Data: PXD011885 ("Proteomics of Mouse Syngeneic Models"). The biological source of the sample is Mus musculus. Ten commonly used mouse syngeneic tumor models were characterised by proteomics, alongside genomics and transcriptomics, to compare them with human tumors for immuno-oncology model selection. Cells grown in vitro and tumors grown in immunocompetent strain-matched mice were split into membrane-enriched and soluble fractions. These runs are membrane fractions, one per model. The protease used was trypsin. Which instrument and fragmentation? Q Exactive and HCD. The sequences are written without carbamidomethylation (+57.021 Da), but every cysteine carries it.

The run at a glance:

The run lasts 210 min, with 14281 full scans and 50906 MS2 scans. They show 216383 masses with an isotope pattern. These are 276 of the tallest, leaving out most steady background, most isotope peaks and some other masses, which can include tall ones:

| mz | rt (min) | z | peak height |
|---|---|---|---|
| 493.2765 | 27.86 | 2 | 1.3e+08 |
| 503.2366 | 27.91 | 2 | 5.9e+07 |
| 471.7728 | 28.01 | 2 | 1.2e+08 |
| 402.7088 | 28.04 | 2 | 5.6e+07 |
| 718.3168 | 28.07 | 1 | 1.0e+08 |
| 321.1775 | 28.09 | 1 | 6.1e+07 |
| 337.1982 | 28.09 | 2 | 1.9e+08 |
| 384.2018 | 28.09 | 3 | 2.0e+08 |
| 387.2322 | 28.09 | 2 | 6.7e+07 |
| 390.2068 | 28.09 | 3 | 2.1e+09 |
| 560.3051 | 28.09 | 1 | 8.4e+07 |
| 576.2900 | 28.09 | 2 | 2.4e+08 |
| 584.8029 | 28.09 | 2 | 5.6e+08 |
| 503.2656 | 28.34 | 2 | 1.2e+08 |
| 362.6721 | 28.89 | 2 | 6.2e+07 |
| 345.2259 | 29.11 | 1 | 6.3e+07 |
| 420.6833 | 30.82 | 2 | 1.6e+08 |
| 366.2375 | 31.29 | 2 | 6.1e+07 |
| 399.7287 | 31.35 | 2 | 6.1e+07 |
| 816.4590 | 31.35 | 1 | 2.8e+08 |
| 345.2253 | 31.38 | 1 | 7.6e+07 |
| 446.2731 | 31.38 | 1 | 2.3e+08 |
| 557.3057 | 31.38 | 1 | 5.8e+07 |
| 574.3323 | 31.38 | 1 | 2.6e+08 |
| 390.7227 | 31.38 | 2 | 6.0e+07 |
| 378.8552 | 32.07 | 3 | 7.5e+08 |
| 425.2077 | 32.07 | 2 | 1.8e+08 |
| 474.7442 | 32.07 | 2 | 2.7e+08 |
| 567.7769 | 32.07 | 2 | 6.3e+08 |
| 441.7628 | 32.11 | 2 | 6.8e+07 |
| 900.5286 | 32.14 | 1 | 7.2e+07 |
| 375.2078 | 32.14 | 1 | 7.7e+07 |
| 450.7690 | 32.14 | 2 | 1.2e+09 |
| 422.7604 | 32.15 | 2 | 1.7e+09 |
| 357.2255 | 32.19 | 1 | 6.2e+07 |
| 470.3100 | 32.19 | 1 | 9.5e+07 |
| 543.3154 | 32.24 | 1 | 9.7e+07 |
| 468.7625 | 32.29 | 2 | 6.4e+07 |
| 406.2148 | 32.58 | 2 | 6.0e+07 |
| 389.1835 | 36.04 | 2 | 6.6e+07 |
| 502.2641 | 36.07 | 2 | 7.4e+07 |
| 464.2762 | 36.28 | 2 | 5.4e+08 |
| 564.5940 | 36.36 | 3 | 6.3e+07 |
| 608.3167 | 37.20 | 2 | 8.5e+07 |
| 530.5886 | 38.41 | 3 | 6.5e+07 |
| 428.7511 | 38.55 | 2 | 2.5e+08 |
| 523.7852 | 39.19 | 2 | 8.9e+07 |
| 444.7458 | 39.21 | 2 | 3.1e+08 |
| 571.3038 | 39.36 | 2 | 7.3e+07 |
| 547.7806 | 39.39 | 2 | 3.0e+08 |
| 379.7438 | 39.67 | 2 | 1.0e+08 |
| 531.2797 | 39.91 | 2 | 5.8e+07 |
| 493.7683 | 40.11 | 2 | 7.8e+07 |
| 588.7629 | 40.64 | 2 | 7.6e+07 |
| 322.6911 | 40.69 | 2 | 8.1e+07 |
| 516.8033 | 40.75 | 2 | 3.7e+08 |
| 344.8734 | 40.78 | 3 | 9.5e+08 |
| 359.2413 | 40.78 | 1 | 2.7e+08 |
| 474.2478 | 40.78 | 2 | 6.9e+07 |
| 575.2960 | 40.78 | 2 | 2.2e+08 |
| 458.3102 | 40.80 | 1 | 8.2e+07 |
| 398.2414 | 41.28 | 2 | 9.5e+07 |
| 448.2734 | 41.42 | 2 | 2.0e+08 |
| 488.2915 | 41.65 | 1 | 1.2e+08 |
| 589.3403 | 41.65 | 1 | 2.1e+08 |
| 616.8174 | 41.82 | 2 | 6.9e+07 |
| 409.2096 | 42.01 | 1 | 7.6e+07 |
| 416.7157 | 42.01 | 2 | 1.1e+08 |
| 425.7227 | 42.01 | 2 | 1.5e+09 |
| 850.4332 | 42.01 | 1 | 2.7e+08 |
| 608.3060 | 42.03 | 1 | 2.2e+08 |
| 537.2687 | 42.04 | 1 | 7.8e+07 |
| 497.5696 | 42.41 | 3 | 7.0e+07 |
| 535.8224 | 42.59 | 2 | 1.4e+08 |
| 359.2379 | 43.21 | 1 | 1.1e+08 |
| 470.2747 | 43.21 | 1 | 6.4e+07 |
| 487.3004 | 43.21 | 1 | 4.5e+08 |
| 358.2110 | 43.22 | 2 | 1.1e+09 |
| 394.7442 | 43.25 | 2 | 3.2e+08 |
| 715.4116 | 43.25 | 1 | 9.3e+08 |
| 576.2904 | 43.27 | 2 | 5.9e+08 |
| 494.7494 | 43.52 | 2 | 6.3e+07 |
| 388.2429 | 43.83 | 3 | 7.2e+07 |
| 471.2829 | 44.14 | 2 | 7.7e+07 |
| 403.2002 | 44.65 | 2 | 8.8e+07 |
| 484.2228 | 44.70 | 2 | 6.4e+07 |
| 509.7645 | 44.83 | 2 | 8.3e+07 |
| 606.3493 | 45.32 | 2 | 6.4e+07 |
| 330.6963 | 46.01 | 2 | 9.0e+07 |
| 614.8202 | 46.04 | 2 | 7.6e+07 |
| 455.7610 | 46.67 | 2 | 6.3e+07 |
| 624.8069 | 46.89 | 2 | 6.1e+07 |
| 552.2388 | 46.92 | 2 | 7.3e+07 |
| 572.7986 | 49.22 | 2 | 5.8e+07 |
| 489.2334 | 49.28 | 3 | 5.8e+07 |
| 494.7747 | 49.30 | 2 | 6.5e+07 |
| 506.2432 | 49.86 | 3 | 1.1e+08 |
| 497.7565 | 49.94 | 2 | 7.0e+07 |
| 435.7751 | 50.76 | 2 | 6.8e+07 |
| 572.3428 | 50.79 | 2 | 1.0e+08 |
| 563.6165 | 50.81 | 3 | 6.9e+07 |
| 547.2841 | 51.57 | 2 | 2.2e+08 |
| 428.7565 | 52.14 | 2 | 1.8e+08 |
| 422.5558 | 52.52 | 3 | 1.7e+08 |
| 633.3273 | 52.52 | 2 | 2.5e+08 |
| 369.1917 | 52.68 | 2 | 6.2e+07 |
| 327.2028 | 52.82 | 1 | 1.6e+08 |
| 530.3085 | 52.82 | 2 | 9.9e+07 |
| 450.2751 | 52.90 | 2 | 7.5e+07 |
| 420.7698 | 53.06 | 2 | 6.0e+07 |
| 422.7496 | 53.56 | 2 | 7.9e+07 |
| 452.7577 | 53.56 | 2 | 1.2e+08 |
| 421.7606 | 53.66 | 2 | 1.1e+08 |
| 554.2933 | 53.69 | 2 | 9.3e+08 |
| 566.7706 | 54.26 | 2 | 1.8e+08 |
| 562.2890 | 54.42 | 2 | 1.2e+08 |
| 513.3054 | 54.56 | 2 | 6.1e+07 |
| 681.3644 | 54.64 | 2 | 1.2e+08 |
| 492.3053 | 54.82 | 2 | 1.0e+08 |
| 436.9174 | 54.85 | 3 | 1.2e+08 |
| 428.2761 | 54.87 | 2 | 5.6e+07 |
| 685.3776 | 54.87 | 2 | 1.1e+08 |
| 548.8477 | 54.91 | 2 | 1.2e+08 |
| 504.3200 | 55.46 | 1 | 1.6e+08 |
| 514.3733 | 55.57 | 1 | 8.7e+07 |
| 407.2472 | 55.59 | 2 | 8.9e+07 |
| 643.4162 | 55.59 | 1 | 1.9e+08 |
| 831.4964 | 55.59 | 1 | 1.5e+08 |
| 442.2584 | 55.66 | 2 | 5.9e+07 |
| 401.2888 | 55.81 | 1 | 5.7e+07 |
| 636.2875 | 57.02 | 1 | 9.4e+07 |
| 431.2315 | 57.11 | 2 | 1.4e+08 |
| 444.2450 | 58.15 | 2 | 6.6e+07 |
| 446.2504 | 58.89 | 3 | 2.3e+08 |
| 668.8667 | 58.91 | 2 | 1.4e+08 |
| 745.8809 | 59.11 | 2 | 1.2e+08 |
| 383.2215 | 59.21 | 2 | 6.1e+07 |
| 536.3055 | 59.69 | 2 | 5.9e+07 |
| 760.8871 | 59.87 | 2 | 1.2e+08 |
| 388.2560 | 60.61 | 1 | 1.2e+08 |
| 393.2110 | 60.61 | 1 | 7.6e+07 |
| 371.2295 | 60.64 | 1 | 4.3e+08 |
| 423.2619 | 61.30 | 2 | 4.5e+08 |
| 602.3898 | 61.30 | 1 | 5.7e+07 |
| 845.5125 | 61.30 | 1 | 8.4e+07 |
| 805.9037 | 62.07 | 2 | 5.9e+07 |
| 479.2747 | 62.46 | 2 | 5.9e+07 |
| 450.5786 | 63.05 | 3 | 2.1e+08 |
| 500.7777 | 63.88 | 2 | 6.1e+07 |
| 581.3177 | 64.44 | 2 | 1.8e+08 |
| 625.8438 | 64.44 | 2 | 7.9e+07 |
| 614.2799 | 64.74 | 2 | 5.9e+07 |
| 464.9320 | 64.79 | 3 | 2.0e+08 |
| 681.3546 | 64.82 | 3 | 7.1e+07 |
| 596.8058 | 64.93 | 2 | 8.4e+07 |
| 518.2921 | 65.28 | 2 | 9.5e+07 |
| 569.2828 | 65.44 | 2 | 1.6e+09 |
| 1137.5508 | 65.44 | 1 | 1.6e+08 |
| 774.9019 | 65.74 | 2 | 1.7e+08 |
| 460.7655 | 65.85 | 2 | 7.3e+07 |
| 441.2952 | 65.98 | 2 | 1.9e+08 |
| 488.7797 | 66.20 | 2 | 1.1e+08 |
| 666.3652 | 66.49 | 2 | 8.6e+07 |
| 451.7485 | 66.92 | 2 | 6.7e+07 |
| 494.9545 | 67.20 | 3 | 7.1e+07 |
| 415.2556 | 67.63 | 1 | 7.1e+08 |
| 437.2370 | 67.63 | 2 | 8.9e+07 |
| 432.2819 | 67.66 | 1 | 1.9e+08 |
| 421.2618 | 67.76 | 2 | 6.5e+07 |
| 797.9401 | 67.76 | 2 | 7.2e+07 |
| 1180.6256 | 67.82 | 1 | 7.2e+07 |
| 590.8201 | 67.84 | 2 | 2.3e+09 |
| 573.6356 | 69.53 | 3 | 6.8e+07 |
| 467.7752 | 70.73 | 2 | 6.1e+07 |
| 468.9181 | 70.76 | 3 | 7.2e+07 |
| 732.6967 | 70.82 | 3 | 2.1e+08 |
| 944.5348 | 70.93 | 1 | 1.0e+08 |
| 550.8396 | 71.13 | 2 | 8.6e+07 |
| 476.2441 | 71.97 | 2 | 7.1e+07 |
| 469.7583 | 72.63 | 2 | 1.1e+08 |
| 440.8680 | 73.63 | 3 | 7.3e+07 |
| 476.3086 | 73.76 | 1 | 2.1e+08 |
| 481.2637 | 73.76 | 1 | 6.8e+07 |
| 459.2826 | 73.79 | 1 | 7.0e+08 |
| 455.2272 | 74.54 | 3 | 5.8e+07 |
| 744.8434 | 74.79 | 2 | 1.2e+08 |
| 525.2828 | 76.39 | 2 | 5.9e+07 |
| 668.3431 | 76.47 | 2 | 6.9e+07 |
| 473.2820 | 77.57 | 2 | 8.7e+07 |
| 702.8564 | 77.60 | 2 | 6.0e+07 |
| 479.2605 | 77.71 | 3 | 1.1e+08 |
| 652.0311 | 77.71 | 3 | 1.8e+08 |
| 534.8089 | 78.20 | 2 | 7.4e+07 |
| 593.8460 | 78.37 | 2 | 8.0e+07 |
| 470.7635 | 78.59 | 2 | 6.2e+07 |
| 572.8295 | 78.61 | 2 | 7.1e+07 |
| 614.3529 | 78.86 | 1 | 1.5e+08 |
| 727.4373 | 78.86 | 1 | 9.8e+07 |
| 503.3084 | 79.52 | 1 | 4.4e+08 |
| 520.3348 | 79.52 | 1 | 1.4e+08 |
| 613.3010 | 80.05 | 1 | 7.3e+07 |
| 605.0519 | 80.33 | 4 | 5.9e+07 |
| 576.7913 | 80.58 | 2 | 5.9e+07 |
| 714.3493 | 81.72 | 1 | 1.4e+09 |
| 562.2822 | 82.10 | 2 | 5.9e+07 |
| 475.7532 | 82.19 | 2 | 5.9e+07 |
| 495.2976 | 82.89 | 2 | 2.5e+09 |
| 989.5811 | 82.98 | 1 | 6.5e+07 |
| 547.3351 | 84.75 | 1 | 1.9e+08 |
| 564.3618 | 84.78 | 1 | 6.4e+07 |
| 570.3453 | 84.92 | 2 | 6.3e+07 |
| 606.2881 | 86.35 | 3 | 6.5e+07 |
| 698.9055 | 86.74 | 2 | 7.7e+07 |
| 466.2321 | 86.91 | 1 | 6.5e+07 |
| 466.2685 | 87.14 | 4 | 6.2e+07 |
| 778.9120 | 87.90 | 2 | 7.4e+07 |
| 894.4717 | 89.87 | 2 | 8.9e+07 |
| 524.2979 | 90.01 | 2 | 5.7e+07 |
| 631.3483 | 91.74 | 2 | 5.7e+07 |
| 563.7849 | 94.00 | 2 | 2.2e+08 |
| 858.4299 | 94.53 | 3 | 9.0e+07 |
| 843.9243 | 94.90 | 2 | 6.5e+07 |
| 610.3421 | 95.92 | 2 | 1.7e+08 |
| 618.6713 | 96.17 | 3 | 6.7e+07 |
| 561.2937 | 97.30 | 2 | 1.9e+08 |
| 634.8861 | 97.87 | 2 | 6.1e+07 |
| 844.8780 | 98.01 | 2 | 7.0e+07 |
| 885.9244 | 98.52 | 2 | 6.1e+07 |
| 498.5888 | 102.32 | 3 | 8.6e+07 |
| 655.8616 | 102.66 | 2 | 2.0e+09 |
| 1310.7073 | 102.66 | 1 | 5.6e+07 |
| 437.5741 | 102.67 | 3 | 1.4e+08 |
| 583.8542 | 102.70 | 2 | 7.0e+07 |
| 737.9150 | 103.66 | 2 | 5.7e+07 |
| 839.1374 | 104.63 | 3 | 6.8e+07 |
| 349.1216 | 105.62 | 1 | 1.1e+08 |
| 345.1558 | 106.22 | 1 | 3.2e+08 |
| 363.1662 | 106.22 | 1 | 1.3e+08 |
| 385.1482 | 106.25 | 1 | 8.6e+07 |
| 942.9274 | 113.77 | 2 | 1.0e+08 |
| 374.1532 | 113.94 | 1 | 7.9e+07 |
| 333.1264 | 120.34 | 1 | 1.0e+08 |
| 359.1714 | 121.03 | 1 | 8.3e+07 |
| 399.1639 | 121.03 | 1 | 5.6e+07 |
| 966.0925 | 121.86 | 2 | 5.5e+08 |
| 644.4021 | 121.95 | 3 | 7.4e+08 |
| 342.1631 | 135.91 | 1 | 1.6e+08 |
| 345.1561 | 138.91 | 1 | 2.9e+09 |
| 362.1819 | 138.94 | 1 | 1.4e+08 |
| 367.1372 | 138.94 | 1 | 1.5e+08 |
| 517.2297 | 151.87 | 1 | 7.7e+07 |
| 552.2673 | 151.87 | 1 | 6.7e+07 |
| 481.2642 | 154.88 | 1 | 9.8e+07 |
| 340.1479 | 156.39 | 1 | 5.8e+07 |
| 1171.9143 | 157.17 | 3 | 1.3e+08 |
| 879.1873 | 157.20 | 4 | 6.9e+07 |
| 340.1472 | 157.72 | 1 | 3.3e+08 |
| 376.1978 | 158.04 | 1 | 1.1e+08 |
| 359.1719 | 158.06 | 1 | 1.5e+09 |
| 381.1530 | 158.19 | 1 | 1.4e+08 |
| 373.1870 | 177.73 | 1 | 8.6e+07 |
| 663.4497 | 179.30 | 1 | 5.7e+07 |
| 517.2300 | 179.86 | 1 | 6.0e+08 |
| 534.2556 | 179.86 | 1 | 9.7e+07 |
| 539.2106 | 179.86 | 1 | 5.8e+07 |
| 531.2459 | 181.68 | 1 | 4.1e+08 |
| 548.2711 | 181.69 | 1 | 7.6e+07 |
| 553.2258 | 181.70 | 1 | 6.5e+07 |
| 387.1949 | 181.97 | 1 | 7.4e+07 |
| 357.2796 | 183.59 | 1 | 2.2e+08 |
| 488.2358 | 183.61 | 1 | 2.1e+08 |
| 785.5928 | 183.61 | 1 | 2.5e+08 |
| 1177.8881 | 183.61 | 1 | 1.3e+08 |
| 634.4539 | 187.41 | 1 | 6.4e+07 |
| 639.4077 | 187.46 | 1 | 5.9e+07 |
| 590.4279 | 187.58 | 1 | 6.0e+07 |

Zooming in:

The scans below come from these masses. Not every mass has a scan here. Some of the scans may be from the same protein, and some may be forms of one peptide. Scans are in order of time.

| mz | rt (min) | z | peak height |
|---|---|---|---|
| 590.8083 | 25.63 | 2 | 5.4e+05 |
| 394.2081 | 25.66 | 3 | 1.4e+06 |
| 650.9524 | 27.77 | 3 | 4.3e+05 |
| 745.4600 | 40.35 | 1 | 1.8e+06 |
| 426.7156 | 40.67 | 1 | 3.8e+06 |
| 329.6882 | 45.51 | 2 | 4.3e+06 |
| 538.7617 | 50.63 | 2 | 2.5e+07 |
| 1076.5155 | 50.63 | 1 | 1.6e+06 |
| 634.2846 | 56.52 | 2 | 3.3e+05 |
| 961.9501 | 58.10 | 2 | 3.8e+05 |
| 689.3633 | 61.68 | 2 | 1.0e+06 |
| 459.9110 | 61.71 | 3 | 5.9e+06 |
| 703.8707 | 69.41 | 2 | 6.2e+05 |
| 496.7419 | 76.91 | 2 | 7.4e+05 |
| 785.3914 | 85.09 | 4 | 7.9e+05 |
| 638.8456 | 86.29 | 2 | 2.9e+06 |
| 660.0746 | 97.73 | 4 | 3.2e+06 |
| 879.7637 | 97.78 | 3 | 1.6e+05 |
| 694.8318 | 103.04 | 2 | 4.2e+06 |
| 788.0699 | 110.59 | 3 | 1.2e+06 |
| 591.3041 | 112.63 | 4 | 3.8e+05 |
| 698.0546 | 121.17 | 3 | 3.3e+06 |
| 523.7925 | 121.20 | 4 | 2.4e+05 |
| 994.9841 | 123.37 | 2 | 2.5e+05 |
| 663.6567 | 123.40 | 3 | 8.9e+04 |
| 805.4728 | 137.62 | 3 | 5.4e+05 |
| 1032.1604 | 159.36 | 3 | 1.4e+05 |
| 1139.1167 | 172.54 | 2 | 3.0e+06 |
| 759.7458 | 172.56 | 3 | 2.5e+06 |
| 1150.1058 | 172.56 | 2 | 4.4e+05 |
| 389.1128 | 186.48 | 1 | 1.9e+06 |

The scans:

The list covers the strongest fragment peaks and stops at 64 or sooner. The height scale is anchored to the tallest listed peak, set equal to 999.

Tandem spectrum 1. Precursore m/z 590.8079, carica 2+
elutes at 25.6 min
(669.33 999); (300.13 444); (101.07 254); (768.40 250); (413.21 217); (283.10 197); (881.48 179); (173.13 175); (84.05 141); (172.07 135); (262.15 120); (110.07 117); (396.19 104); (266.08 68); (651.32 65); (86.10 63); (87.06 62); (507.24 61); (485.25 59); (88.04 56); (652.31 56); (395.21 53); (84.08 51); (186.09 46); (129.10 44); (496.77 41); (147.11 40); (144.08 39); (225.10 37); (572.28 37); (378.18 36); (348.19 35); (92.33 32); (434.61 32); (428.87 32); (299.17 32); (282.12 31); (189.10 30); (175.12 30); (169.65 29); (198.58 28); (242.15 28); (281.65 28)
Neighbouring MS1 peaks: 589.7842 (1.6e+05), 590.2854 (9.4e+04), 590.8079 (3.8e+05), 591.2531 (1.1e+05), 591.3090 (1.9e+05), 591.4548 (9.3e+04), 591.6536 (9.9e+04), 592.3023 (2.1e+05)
Best candidate: NGQLVPSHSNK
Chance of being right: 0.99
Could also be: none in contention
Peak annotations:
* 84.05 = imm Q-NH3
* 84.08 = imm K-NH3
* 86.10 = imm L/I
* 87.06 = a1
* 101.07 = imm Q
* 110.07 = imm H
* 129.10 = y1-H2O
* 144.08 = a2
* 147.11 = y1
* 172.07 = b2
* 186.09 = int(GQ)
* 225.10 = int(SH)
* 242.15 = int(QL)
* 282.12 = b3-H2O
* 283.10 = b3-NH3
* 299.17 = int(GQL)
* 300.13 = b3
* 348.19 = y3
* 395.21 = b4-H2O
* 396.19 = b4-NH3
* 413.21 = b4
* 485.25 = y4
* 496.77 = y9-NH3(2+)
* 572.28 = y5
* 651.32 = y6-H2O
* 652.31 = y6-NH3
* 669.33 = y6
* 768.40 = y7
* 881.48 = y8

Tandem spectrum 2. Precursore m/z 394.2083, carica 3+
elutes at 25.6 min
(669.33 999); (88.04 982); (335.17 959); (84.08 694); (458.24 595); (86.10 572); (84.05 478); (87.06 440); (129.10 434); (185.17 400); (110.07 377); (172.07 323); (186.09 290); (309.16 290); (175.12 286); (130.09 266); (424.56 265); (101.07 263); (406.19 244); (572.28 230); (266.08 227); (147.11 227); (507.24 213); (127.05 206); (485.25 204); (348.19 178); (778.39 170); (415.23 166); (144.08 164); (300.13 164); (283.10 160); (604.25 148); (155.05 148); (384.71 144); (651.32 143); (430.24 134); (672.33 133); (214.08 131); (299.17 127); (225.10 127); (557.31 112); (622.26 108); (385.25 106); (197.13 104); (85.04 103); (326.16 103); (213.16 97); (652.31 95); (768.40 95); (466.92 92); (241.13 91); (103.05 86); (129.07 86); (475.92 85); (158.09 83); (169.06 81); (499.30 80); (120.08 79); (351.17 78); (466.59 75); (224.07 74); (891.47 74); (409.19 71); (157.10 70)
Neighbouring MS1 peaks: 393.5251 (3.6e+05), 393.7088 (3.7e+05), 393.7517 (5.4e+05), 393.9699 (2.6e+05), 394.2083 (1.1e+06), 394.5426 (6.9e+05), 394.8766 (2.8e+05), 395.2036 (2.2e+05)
Same neutral mass as scan 1, in a different charge state and at about the same time. The peaks in common include scan 1's b2, b3, y1, y3, y4, y5, y6 and y7.
Best candidate: NGQLVPSHSNK
Chance of being right: 0.99
Could also be: none in contention
Peak annotations:
* 84.05 = imm Q-NH3
* 84.08 = imm K-NH3
* 86.10 = imm L/I
* 87.06 = a1
* 101.07 = imm Q
* 110.07 = imm H
* 129.10 = y1-H2O
* 130.09 = y1-NH3
* 144.08 = a2
* 147.11 = y1
* 155.05 = b2-NH3
* 158.09 = int(GQ-CO)
* 172.07 = b2
* 185.17 = int(LV-CO)
* 186.09 = int(GQ)
* 197.13 = int(VP)
* 213.16 = int(LV)
* 225.10 = int(SH)
* 283.10 = b3-NH3
* 299.17 = int(GQL)
* 300.13 = b3
* 326.16 = y6-H2O(2+)
* 335.17 = y6(2+)
* 348.19 = y3
* 384.71 = y7(2+)
* 409.19 = int(PSHS)
* 485.25 = y4
* 572.28 = y5
* 651.32 = y6-H2O
* 652.31 = y6-NH3
* 669.33 = y6
* 768.40 = y7
Likely also present: TRAEVDTACR/3 at m/z 393.52, with y1 175.12, y3 406.19, b4 458.24, y4 507.24, b5 557.31, y5 622.26, b6 672.33

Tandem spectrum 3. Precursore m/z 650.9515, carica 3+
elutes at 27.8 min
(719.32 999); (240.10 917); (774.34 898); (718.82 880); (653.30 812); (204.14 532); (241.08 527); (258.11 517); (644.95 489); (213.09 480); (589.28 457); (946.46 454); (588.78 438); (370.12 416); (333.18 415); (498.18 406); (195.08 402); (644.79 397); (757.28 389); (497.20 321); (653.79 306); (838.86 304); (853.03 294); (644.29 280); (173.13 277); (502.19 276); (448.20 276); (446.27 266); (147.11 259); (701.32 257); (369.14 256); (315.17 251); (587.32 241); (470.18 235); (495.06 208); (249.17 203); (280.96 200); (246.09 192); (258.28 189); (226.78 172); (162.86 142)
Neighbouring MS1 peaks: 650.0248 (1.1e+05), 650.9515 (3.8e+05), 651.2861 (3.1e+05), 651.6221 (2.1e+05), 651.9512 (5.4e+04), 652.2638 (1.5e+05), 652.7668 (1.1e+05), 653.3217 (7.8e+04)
Best candidate: QEEQMETEQQNKDEGK
Chance of being right: 0.99
Could also be: none in contention
Peak annotations:
* 147.11 = y1
* 204.14 = y2
* 240.10 = b2-H2O
* 241.08 = b2-NH3
* 258.11 = b2
* 315.17 = y3-H2O
* 333.18 = y3
* 369.14 = b3-H2O
* 370.12 = b3-NH3
* 448.20 = y4
* 497.20 = b4-H2O
* 498.18 = b4-NH3
* 588.78 = y10(2+)
* 589.28 = y10(2+) M+1
* 644.29 = y11-H2O(2+)
* 644.79 = y11-NH3(2+)
* 644.95 = prec-H2O(3+)
* 653.30 = y11(2+)
* 718.82 = y12(2+)
* 719.32 = y12(2+) M+1
* 757.28 = b6-H2O
* 774.34 = y13-NH3(2+)
* 838.86 = y14-NH3(2+)
* 946.46 = y8

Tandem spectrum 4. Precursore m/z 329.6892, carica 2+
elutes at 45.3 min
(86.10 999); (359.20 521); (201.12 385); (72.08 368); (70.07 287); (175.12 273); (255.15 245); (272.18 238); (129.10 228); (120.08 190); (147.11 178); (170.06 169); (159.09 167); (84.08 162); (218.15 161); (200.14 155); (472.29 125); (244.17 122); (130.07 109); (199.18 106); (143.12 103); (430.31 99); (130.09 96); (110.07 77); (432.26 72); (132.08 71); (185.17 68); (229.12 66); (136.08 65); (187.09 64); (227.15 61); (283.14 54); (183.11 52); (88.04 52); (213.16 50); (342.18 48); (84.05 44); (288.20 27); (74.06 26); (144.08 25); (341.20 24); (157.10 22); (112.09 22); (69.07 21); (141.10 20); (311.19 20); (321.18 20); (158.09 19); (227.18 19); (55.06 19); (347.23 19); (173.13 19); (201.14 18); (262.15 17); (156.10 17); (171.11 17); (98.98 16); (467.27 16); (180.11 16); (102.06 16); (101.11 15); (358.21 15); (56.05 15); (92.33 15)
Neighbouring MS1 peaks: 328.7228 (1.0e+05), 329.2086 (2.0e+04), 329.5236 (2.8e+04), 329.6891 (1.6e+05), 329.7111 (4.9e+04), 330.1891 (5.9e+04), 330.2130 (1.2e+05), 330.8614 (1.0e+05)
Best candidate: unknown

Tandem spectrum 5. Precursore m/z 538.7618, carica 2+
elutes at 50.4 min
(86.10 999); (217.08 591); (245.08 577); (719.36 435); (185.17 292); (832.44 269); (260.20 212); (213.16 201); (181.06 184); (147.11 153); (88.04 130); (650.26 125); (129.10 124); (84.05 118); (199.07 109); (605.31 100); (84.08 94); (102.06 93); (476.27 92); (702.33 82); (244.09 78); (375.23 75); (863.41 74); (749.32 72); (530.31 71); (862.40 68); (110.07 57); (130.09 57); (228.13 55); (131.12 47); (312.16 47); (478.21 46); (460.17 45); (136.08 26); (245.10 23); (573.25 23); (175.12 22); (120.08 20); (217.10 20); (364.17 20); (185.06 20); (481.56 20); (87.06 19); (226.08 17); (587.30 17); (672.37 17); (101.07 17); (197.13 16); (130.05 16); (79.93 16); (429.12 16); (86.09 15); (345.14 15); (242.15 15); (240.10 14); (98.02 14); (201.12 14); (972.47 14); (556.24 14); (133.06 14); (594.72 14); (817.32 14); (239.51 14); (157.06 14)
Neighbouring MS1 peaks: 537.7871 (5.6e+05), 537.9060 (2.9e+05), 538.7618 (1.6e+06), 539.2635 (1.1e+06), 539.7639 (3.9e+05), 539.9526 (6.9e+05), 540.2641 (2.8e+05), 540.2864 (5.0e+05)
Best candidate: DEINETDLK
Chance of being right: 0.99
Could also be: none in contention
Peak annotations:
* 84.05 = imm E-H2O
* 84.08 = imm K-NH3
* 86.10 = imm L/I
* 87.06 = imm N
* 88.04 = a1
* 102.06 = imm E
* 129.10 = y1-H2O
* 130.09 = y1-NH3
* 147.11 = y1
* 217.08 = a2
* 226.08 = int(NE-H2O)
* 228.13 = int(IN)
* 244.09 = int(NE)
* 245.08 = b2
* 260.20 = y2
* 345.14 = int(NET)
* 375.23 = y3
* 460.17 = int(NETD)
* 476.27 = y4
* 587.30 = y5-H2O
* 605.31 = y5
* 702.33 = y6-NH3
* 719.36 = y6
* 817.32 = b7
* 832.44 = y7

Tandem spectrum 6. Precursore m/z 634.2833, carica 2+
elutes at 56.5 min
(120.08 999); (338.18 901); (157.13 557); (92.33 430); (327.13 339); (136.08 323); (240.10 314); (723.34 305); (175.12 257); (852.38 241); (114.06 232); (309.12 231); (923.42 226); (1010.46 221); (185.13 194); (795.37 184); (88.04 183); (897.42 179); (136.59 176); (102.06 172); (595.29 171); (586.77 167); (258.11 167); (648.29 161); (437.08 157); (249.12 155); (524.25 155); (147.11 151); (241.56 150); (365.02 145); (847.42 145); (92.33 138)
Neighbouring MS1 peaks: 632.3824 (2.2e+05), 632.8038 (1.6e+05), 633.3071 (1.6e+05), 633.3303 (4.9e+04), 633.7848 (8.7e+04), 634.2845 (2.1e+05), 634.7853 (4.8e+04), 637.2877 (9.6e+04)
Best candidate: (ac)-AGSSAEQAADYR
Chance of being right: 0.99
Could also be: none in contention
Peak annotations:
* 88.04 = imm D
* 102.06 = imm E
* 114.06 = b1
* 136.08 = imm Y
* 175.12 = y1
* 240.10 = b3-H2O
* 258.11 = b3
* 327.13 = b4-H2O
* 338.18 = y2
* 524.25 = y4
* 595.29 = y5
* 723.34 = y6
* 852.38 = y7
* 923.42 = y8
* 1010.46 = y9

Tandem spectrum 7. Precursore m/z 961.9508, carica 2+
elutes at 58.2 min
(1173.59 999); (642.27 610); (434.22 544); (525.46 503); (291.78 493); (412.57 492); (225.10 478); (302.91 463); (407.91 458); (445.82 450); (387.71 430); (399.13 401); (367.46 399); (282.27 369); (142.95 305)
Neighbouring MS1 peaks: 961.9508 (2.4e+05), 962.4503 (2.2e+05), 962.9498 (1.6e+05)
Best candidate: SHSSSYTPLPGSTYPEGR
Chance of being right: 0.60
Could also be: none in contention
Peak annotations:
* 225.10 = b2
* 1173.59 = y11

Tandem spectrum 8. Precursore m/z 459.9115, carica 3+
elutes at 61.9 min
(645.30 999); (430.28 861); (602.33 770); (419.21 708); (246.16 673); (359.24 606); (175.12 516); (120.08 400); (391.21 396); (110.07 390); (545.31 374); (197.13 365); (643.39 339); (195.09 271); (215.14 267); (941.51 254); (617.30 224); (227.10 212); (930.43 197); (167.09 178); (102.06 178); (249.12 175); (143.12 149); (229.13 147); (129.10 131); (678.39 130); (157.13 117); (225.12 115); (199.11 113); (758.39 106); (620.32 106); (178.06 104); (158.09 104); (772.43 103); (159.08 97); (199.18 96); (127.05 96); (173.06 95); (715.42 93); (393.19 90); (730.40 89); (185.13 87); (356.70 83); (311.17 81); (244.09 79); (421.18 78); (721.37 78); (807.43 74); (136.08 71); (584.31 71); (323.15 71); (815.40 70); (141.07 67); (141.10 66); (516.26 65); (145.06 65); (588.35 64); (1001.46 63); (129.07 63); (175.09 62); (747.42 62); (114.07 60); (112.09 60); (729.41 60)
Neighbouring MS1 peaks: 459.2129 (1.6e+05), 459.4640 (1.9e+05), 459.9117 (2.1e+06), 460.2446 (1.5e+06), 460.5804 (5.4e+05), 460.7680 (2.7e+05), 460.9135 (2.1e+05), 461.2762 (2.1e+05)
Best candidate: ELGHPEIGDAIAR
Chance of being right: 0.99
Could also be: none in contention
Peak annotations:
* 102.06 = a1
* 110.07 = imm H
* 112.09 = imm R-NH3
* 145.06 = int(GD-CO)
* 157.13 = int(AI-CO)
* 158.09 = y1-NH3
* 167.09 = int(GH-CO)
* 173.06 = int(GD)
* 175.12 = y1
* 185.13 = int(AI)
* 195.09 = int(GH)
* 199.11 = int(PE-CO)
* 215.14 = a2
* 225.12 = b2-H2O
* 227.10 = int(PE)
* 229.13 = y2-NH3
* 244.09 = int(GDA)
* 246.16 = y2
* 323.15 = b6-H2O(2+)
* 359.24 = y3
* 419.21 = b4-H2O
* 421.18 = int(GHPE)
* 430.28 = y4
* 516.26 = b5-H2O
* 545.31 = y5
* 584.31 = y6-H2O
* 602.33 = y6
* 645.30 = b6-H2O
* 715.42 = y7
* 758.39 = b7-H2O
* 815.40 = b8-H2O
* 930.43 = b9-H2O
* 941.51 = y9

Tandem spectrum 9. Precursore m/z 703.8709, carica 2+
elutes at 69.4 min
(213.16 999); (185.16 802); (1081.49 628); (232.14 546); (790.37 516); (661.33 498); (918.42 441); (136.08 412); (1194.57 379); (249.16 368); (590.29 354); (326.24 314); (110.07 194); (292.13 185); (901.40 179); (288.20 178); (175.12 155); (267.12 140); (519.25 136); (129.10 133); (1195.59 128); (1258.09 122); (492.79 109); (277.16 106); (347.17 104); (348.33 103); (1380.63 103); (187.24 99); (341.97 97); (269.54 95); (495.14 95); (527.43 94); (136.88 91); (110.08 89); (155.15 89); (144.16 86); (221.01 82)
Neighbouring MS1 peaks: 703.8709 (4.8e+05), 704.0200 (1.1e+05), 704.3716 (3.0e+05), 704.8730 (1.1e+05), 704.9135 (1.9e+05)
Best candidate: unknown

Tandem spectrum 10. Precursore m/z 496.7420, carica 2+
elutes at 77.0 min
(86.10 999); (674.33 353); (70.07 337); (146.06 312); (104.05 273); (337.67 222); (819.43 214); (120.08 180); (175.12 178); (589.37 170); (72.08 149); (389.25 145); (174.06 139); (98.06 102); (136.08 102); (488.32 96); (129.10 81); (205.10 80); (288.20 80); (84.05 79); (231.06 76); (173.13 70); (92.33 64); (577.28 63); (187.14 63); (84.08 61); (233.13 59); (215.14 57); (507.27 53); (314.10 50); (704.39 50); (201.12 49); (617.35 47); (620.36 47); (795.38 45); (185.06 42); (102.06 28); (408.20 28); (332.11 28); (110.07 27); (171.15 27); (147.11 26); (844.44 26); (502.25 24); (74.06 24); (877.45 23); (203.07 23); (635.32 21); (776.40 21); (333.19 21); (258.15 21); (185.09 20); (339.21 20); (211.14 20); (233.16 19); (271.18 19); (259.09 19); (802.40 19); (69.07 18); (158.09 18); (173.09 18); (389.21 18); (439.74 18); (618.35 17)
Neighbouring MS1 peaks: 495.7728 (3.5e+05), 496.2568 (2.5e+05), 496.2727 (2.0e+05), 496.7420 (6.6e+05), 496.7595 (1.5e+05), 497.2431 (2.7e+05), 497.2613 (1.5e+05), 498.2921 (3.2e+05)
Best candidate: (ac)-MDESSILR
Chance of being right: 0.70
Could also be: none in contention
Peak annotations:
* 84.05 = imm E-H2O
* 86.10 = imm L/I
* 102.06 = imm E
* 104.05 = imm M
* 146.06 = a1
* 158.09 = y1-NH3
* 173.13 = int(SI-CO)
* 174.06 = b1
* 175.12 = y1
* 201.12 = int(SI)
* 271.18 = y2-NH3
* 288.20 = y2
* 314.10 = int(DES-H2O)
* 332.11 = int(DES)
* 488.32 = y4
* 704.39 = y6
* 802.40 = y7-NH3
* 819.43 = y7

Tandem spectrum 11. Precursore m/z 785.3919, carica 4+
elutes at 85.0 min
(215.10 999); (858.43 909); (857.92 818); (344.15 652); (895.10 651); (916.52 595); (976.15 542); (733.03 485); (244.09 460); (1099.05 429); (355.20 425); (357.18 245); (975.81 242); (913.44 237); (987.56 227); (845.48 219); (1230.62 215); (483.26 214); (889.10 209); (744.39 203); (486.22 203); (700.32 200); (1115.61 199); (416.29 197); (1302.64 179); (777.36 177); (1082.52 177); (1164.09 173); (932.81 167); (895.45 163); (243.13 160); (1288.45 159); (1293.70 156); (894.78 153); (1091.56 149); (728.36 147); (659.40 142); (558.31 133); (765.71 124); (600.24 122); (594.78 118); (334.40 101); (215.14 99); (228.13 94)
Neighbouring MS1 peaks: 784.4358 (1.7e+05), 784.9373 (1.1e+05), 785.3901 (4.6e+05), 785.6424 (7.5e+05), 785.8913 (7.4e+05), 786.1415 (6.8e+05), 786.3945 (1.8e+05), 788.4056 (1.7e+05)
Best candidate: DVELNELEPEKQPMNAADGAAAGEKN(deam)GLVK
Chance of being right: 0.90
Could also be: none in contention
Peak annotations:
* 215.10 = b2
* 215.14 = int(EL-CO)
* 228.13 = int(LN)
* 243.13 = int(EL)
* 244.09 = int(NE)
* 344.15 = b3
* 355.20 = int(PEK)
* 357.18 = int(ELN)
* 416.29 = y4
* 483.26 = int(PEKQ)
* 486.22 = int(ELNE)
* 558.31 = y12(2+)
* 600.24 = int(PMNAAD)
* 659.40 = y6
* 700.32 = b6
* 733.03 = y22(3+)
* 845.48 = y8
* 857.92 = y18(2+)
* 894.78 = y26(3+)
* 913.44 = y19-NH3(2+)
* 916.52 = y9
* 987.56 = y10
* 1099.05 = y22(2+)
* 1115.61 = y12
* 1230.62 = y13

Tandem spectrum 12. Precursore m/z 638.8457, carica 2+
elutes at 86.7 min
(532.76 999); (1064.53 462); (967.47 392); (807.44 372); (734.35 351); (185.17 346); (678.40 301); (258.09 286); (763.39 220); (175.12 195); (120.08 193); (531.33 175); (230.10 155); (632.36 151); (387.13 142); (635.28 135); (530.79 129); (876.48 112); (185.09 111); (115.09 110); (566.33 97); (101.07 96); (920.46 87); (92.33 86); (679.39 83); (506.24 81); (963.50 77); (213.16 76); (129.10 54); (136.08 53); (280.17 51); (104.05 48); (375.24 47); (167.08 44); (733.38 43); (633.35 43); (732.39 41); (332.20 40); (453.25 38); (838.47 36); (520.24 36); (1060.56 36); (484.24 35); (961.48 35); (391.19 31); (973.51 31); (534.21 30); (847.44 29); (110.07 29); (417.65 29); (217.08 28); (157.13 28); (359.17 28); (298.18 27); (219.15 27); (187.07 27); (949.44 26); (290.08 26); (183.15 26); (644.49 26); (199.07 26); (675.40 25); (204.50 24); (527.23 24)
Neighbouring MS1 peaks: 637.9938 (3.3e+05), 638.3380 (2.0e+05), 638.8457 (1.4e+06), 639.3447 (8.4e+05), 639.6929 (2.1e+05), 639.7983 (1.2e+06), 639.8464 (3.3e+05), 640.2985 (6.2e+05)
Best candidate: IVPCEFGVLSR
Chance of being right: 0.99
Could also be: none in contention
Peak annotations:
* 120.08 = imm F
* 175.12 = y1
* 185.17 = a2
* 213.16 = b2
* 230.10 = int(PC-CO)
* 258.09 = int(PC)
* 290.08 = int(CE)
* 375.24 = y3
* 387.13 = int(PCE)
* 484.24 = y8(2+)
* 531.33 = y5
* 532.76 = y9(2+)
* 534.21 = int(PCEF)
* 678.40 = y6
* 807.44 = y7
* 967.47 = y8
* 1064.53 = y9
Likely also present: EGMNIVEAMER/2 at m/z 639.80, with b2 187.07, y4 506.24, y5 635.28, y6 734.35, y7 847.44, y8 961.48

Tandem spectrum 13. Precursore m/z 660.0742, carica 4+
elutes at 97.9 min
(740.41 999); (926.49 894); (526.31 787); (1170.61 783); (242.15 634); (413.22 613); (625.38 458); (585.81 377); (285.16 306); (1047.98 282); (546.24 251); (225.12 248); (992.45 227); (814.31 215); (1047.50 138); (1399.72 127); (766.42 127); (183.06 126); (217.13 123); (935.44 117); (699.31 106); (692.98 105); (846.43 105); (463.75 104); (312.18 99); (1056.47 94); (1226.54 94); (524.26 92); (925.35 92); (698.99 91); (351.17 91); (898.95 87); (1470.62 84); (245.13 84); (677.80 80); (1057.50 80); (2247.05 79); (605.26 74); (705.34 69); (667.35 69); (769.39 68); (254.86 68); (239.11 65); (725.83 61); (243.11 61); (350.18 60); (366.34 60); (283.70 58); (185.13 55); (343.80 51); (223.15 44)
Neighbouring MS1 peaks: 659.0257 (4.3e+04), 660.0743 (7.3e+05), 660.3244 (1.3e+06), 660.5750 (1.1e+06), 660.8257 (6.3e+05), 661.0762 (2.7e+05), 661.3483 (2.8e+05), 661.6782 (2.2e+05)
Best candidate: LQNGLQDCATHTQPFWDVLTHR
Chance of being right: 0.99
Could also be: none in contention
Peak annotations:
* 217.13 = int(PF-CO)
* 225.12 = b2-NH3
* 239.11 = int(TH)
* 242.15 = b2
* 243.11 = int(QN)
* 245.13 = int(PF)
* 285.16 = int(NGL)
* 312.18 = y2
* 413.22 = y3
* 463.75 = y7(2+)
* 526.31 = y4
* 546.24 = int(PFWD)
* 585.81 = y9(2+)
* 625.38 = y5
* 725.83 = b13-NH3(2+)
* 740.41 = y6
* 769.39 = b7
* 846.43 = y14-NH3(2+)
* 926.49 = y7
* 992.45 = y16(2+)
* 1047.98 = b18-NH3(2+)
* 1170.61 = y9
* 1399.72 = y11

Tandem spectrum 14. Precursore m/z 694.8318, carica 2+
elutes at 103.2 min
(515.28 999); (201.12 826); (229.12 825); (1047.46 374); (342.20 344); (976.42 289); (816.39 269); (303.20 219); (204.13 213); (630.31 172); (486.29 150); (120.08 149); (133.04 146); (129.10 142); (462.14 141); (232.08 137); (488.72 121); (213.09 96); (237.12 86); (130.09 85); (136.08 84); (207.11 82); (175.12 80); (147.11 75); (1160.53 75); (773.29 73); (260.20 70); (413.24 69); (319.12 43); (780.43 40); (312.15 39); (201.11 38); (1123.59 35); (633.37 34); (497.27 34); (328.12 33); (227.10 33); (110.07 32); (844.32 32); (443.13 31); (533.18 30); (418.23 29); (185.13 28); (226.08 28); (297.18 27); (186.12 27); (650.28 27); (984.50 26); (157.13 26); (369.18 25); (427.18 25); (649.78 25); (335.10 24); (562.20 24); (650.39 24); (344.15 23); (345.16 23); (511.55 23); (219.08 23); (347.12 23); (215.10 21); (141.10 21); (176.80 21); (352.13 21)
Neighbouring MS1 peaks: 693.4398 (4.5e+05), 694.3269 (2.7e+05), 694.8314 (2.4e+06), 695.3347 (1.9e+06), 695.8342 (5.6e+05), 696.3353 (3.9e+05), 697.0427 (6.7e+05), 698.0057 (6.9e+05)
Best candidate: DLLACWDPDVGK
Chance of being right: 0.99
Could also be: none in contention
Peak annotations:
* 129.10 = y1-H2O
* 130.09 = y1-NH3
* 133.04 = imm C(cam)
* 147.11 = y1
* 157.13 = int(LA-CO)
* 185.13 = int(LA)
* 186.12 = y2-H2O
* 201.12 = a2
* 204.13 = y2
* 213.09 = int(DP)
* 215.10 = int(DV)
* 229.12 = b2
* 232.08 = int(AC)
* 303.20 = y3
* 312.15 = int(PDV)
* 319.12 = int(CW-CO)
* 328.12 = int(DPD)
* 342.20 = b3
* 345.16 = int(LAC)
* 347.12 = int(CW)
* 369.18 = int(PDVG)
* 413.24 = b4
* 418.23 = y4
* 427.18 = int(DPDV)
* 462.14 = int(CWD)
* 488.72 = y8(2+)
* 497.27 = y5-H2O
* 515.28 = y5
* 533.18 = int(ACWD)
* 630.31 = y6
* 816.39 = y7
* 976.42 = y8
* 1047.46 = y9

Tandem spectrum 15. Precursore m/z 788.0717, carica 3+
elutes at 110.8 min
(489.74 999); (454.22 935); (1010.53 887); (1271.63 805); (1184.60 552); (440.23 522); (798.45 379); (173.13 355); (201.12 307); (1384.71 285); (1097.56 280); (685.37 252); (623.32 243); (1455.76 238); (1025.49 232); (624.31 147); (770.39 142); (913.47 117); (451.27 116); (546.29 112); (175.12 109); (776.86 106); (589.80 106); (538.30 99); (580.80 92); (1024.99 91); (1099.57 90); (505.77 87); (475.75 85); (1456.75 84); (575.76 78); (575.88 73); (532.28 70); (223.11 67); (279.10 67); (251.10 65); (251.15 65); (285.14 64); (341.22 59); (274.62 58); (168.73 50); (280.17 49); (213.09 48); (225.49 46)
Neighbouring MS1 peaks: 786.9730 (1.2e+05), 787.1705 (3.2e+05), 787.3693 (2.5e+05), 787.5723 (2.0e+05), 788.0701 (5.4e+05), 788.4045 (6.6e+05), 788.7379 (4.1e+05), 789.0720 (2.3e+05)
Best candidate: SLLHGDFHALSSSPDLFSYIR
Chance of being right: 0.99
Could also be: none in contention
Peak annotations:
* 173.13 = a2
* 175.12 = y1
* 201.12 = b2
* 213.09 = int(PD)
* 223.11 = int(SY-CO)
* 251.10 = int(SY)
* 251.15 = int(LH)
* 285.14 = int(FH)
* 451.27 = b4
* 454.22 = b8(2+)
* 489.74 = b9(2+)
* 505.77 = y8(2+)
* 538.30 = y4
* 546.29 = b10(2+)
* 580.80 = b11-H2O(2+)
* 589.80 = b11(2+)
* 623.32 = b6
* 624.31 = b12-H2O(2+)
* 685.37 = y5
* 770.39 = b7
* 798.45 = y6
* 913.47 = y7
* 1010.53 = y8
* 1024.99 = y18(2+)
* 1097.56 = y9
* 1184.60 = y10
* 1271.63 = y11
* 1384.71 = y12
* 1455.76 = y13

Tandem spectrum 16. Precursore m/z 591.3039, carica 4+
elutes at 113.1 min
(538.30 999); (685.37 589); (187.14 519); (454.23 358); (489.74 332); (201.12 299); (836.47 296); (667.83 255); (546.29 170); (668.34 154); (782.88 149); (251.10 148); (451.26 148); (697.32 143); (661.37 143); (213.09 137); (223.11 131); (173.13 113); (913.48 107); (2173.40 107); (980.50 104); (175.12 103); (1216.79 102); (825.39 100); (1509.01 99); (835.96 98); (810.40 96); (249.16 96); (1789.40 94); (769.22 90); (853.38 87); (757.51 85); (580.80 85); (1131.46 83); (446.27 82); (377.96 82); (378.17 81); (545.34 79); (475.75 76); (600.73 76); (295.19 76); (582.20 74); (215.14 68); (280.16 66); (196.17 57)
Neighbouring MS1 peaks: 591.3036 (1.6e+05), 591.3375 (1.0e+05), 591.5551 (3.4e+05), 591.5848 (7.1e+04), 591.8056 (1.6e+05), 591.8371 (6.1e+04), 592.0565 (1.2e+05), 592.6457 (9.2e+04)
The same neutral mass as scan 15, at another charge, but 2 min later. Shared peaks include that scan's b4, b8(2+), b9(2+), b10(2+), y1, y4, y5 and y7.
Best candidate: SLLHGDFHALSSSPDLFSYIR
Chance of being right: 0.99
Could also be: none in contention
Peak annotations:
* 173.13 = a2
* 175.12 = y1
* 201.12 = b2
* 213.09 = int(PD)
* 223.11 = int(SY-CO)
* 251.10 = int(SY)
* 451.26 = b4
* 454.23 = b8(2+)
* 489.74 = b9(2+)
* 538.30 = y4
* 546.29 = b10(2+)
* 580.80 = b11-H2O(2+)
* 667.83 = b13-H2O(2+)
* 668.34 = y5-NH3
* 685.37 = y5
* 782.88 = b15(2+)
* 913.48 = y7

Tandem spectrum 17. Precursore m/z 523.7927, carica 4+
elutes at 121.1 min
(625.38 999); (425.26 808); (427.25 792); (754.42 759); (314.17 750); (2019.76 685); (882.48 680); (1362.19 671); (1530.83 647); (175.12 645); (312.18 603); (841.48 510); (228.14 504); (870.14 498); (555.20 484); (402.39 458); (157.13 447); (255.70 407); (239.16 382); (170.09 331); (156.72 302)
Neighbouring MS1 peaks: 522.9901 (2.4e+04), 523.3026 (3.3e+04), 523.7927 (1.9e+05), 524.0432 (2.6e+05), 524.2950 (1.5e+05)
Best candidate: LAEIISNILNEQESLIHR
Chance of being right: 0.90
Could also be: none in contention
Peak annotations:
* 157.13 = a2
* 175.12 = y1
* 228.14 = int(NI)
* 312.18 = y2
* 314.17 = b3
* 425.26 = y3
* 427.25 = b4
* 625.38 = y5
* 754.42 = y6
* 882.48 = y7

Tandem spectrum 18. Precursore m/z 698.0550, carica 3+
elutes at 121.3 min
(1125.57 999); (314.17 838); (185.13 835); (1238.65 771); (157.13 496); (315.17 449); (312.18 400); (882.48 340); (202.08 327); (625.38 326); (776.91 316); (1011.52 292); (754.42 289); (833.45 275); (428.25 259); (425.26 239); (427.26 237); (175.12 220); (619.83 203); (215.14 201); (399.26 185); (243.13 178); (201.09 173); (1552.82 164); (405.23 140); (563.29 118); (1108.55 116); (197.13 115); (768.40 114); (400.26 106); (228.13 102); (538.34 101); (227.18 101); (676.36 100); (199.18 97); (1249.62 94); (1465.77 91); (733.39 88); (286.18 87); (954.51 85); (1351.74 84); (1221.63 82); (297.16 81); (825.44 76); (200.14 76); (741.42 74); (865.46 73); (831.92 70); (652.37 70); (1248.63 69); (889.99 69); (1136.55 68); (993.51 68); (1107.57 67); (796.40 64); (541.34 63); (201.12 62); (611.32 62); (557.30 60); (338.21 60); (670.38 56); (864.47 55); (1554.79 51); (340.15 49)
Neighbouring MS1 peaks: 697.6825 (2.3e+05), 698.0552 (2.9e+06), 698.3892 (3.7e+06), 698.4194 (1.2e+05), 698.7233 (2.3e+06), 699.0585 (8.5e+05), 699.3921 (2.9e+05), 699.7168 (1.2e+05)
The same neutral mass as scan 17, in a different charge state and at about the same time. Shared peaks include scan 17's b3, b4, y1, y2, y3, y5, y6 and y7.
Best candidate: LAEIISNILNEQESLIHR
Chance of being right: 0.99
Could also be: none in contention
Peak annotations:
* 157.13 = a2
* 175.12 = y1
* 185.13 = b2
* 199.18 = int(II-CO)
* 200.14 = int(NI-CO)
* 201.09 = int(AE)
* 201.12 = int(IS)
* 202.08 = int(SN)
* 215.14 = int(EI-CO)
* 227.18 = int(II)
* 228.13 = int(NI)
* 243.13 = int(EI)
* 286.18 = a3
* 297.16 = int(ISN-H2O)
* 312.18 = y2
* 314.17 = b3
* 315.17 = int(ISN)
* 399.26 = a4
* 425.26 = y3
* 427.26 = b4
* 428.25 = int(IISN)
* 538.34 = y4
* 563.29 = y9(2+)
* 611.32 = y10-NH3(2+)
* 619.83 = y10(2+)
* 625.38 = y5
* 733.39 = y12(2+)
* 741.42 = b7
* 754.42 = y6
* 768.40 = y13-NH3(2+)
* 776.91 = y13(2+)
* 833.45 = y14(2+)
* 864.47 = y7-H2O
* 865.46 = y7-NH3
* 882.48 = y7
* 889.99 = y15(2+)
* 954.51 = y16(2+)
* 993.51 = y8-H2O
* 1011.52 = y8
* 1107.57 = y9-H2O
* 1108.55 = y9-NH3
* 1125.57 = y9
* 1221.63 = y10-NH3
* 1238.65 = y10
* 1351.74 = y11
* 1465.77 = y12
* 1552.82 = y13
* 1554.79 = b14

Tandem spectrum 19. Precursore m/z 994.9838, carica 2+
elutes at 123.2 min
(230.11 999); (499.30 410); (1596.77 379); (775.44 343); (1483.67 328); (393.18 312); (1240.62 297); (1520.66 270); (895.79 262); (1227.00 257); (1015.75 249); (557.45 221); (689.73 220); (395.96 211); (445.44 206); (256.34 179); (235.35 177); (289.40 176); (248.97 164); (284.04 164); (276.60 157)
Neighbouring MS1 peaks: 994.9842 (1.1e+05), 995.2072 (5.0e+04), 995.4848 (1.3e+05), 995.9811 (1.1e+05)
Best candidate: TQYLDEADMFYLNPLR
Chance of being right: 0.90
Could also be: none in contention
Peak annotations:
* 230.11 = b2
* 393.18 = b3
* 499.30 = y4
* 775.44 = y6
* 1483.67 = y12
* 1596.77 = y13

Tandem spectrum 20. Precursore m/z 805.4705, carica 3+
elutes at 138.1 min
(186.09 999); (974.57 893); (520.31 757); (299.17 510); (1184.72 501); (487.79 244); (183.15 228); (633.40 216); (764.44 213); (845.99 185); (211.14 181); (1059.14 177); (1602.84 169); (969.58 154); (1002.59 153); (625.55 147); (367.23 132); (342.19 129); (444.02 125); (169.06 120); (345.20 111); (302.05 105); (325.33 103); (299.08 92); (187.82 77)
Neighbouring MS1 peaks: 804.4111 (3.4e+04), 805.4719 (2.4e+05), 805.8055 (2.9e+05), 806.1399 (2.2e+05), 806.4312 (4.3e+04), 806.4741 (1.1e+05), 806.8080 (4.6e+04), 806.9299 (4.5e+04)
Best candidate: ANLLEIAPHLSAPLPIMLPLYK
Chance of being right: 0.90
Could also be: none in contention
Peak annotations:
* 169.06 = b2-NH3
* 183.15 = int(PL-CO)
* 186.09 = b2
* 211.14 = int(PL)
* 299.17 = b3
* 342.19 = int(PIM)
* 487.79 = y8(2+)
* 520.31 = y4
* 633.40 = y5
* 764.44 = y6
* 974.57 = y8
* 1184.72 = y10

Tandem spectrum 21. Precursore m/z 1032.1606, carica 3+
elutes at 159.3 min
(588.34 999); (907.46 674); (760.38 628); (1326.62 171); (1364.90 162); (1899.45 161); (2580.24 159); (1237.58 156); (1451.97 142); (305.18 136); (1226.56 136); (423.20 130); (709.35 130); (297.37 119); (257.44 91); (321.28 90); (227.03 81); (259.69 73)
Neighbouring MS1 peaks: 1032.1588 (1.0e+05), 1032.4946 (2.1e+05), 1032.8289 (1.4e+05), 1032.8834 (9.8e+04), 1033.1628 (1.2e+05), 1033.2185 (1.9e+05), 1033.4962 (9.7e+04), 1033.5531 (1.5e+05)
Best candidate: ILMEMGEFFQVQDDYLDLFGDPSVTGK
Chance of being right: 0.60
Could also be: none in contention
Peak annotations:
* 305.18 = y3
* 423.20 = int(FFQ)
* 588.34 = y6
* 760.38 = y8
* 907.46 = y9
* 1226.56 = b10

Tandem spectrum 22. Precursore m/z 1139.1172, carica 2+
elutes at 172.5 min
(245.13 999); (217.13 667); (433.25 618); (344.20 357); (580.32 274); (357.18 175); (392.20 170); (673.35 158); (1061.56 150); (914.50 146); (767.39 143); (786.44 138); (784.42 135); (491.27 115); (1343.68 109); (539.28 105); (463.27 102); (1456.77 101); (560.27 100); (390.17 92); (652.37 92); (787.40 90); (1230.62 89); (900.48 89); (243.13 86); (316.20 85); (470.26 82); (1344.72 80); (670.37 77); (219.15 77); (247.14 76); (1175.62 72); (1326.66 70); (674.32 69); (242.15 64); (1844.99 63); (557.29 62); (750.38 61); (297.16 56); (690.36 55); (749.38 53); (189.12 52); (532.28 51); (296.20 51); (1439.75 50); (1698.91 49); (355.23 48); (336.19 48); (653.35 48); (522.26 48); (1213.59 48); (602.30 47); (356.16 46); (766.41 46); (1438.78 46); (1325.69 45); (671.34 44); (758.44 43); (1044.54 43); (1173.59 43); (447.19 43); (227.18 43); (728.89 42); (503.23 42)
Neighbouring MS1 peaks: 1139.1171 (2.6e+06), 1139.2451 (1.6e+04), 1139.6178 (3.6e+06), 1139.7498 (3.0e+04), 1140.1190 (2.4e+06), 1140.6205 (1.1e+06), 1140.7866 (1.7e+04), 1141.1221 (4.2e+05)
Best candidate: LENLSLNPYEGLLLQFPFVA
Chance of being right: 0.99
Could also be: none in contention
Peak annotations:
* 189.12 = y2
* 243.13 = b2
* 336.19 = y3
* 344.20 = int(PFV)
* 355.23 = int(LLQ)
* 357.18 = b3
* 390.17 = int(PYE)
* 392.20 = int(FPF)
* 433.25 = y4
* 447.19 = int(PYEG)
* 470.26 = b4
* 491.27 = int(FPFV)
* 539.28 = b5-H2O
* 557.29 = b5
* 560.27 = int(PYEGL)
* 580.32 = y5
* 652.37 = b6-H2O
* 653.35 = b6-NH3
* 670.37 = b6
* 673.35 = int(PYEGLL)
* 766.41 = b7-H2O
* 767.39 = b7-NH3
* 784.42 = b7
* 1044.54 = b9
* 1213.59 = b11-NH3
* 1230.62 = b11
* 1325.69 = b12-H2O
* 1326.66 = b12-NH3
* 1343.68 = b12
* 1439.75 = b13-NH3
* 1456.77 = b13
* 1844.99 = b16

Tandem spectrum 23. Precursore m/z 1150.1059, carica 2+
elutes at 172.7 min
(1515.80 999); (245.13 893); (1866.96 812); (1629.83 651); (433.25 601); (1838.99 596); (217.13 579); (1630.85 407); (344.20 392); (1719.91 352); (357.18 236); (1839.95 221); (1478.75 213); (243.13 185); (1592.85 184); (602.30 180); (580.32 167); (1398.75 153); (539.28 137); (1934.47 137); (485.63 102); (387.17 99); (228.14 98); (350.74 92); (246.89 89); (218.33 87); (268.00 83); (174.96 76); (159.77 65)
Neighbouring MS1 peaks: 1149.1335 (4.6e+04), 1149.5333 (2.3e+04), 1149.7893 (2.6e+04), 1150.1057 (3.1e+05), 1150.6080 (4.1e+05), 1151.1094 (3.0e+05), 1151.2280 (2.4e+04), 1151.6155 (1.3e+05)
Best candidate: LENLSLNPYEGLLLQFPFVA, carrying a sodium ion in place of a proton (+21.982 Da) at an undetermined site
Chance of being right: 0.40
Could also be: none in contention
Peak annotations:
* 217.13 = int(FP-CO)
* 228.14 = int(NL)
* 243.13 = b2
* 245.13 = int(FP)
* 344.20 = int(PFV)
* 357.18 = b3
* 433.25 = y4
* 539.28 = b5-H2O
* 580.32 = y5
* 1478.75 = b13
* 1515.80 = y13
* 1629.83 = y14
* 1719.91 = b15
* 1866.96 = b16

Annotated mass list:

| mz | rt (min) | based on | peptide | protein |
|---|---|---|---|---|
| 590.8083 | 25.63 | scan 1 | NGQLVPSHSNK | H2-DMb2 |
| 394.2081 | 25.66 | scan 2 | NGQLVPSHSNK | H2-DMb2 |
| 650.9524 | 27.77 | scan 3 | QEEQMETEQQNKDEGK | Psip1 |
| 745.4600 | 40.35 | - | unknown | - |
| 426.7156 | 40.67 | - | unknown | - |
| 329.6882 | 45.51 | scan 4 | unknown | - |
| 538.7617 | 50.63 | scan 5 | DEINETDLK | Slc3a2 |
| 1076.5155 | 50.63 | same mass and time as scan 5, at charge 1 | DEINETDLK | Slc3a2 |
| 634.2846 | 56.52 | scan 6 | (ac)-AGSSAEQAADYR | Cars1 |
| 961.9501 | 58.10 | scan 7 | SHSSSYTPLPGSTYPEGR (uncertain) | H2-DMb2, if the peptide is right |
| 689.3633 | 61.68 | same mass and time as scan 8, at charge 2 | ELGHPEIGDAIAR | Fdps |
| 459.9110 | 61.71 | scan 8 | ELGHPEIGDAIAR | Fdps |
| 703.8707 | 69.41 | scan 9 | unknown | - |
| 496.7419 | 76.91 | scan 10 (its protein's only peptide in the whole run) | (ac)-MDESSILR (uncertain) | Mast4, if the peptide is right (rests on one peptide) |
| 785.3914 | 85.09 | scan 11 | DVELNELEPEKQPMNAADGAAAGEKN(deam)GLVK | Slc3a2 |
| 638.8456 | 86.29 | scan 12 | IVPCEFGVLSR | H2-DMb2 |
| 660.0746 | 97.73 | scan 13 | LQNGLQDCATHTQPFWDVLTHR | H2-DMb2 |
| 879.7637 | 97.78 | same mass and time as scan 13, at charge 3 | LQNGLQDCATHTQPFWDVLTHR | H2-DMb2 |
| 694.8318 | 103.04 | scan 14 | DLLACWDPDVGK | H2-DMb2 |
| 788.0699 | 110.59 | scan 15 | SLLHGDFHALSSSPDLFSYIR | Slc3a2 |
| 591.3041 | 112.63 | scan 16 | SLLHGDFHALSSSPDLFSYIR | Slc3a2 |
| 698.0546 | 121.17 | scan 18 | LAEIISNILNEQESLIHR | H2-DMb2 |
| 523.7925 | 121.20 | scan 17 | LAEIISNILNEQESLIHR | H2-DMb2 |
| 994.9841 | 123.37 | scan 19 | TQYLDEADMFYLNPLR | Pigb |
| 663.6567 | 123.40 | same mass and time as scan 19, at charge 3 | TQYLDEADMFYLNPLR | Pigb |
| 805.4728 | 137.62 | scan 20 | ANLLEIAPHLSAPLPIMLPLYK | Gpd2 |
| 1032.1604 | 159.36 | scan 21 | ILMEMGEFFQVQDDYLDLFGDPSVTGK (uncertain) | Fdps, if the peptide is right |
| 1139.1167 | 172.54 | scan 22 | LENLSLNPYEGLLLQFPFVA | Slc3a2 |
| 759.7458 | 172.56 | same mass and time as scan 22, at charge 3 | LENLSLNPYEGLLLQFPFVA | Slc3a2 |
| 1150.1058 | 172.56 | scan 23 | LENLSLNPYEGLLLQFPFVA and a sodium ion in place of a proton (+21.982 Da), position not fixed by the fragments (only a guess) | Slc3a2, if the peptide is right |
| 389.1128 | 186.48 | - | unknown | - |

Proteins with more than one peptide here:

- Scans 1, 2, 12, 13, 14, 17 and 18: 5 peptides of H2-M beta 2 (H2-DMb2, Q31099). These scans cover residues 49-111 and 152-162 of its 261 residues. Scan 7 may belong here too.
- Scans 5, 11, 15, 16 and 22: 4 peptides of Amino acid transporter heavy chain SLC3A2 (Slc3a2, P10852). These scans cover residues 11-40, 163-171, 428-448 and 507-526 of its 526 residues. Scan 23 may belong here too.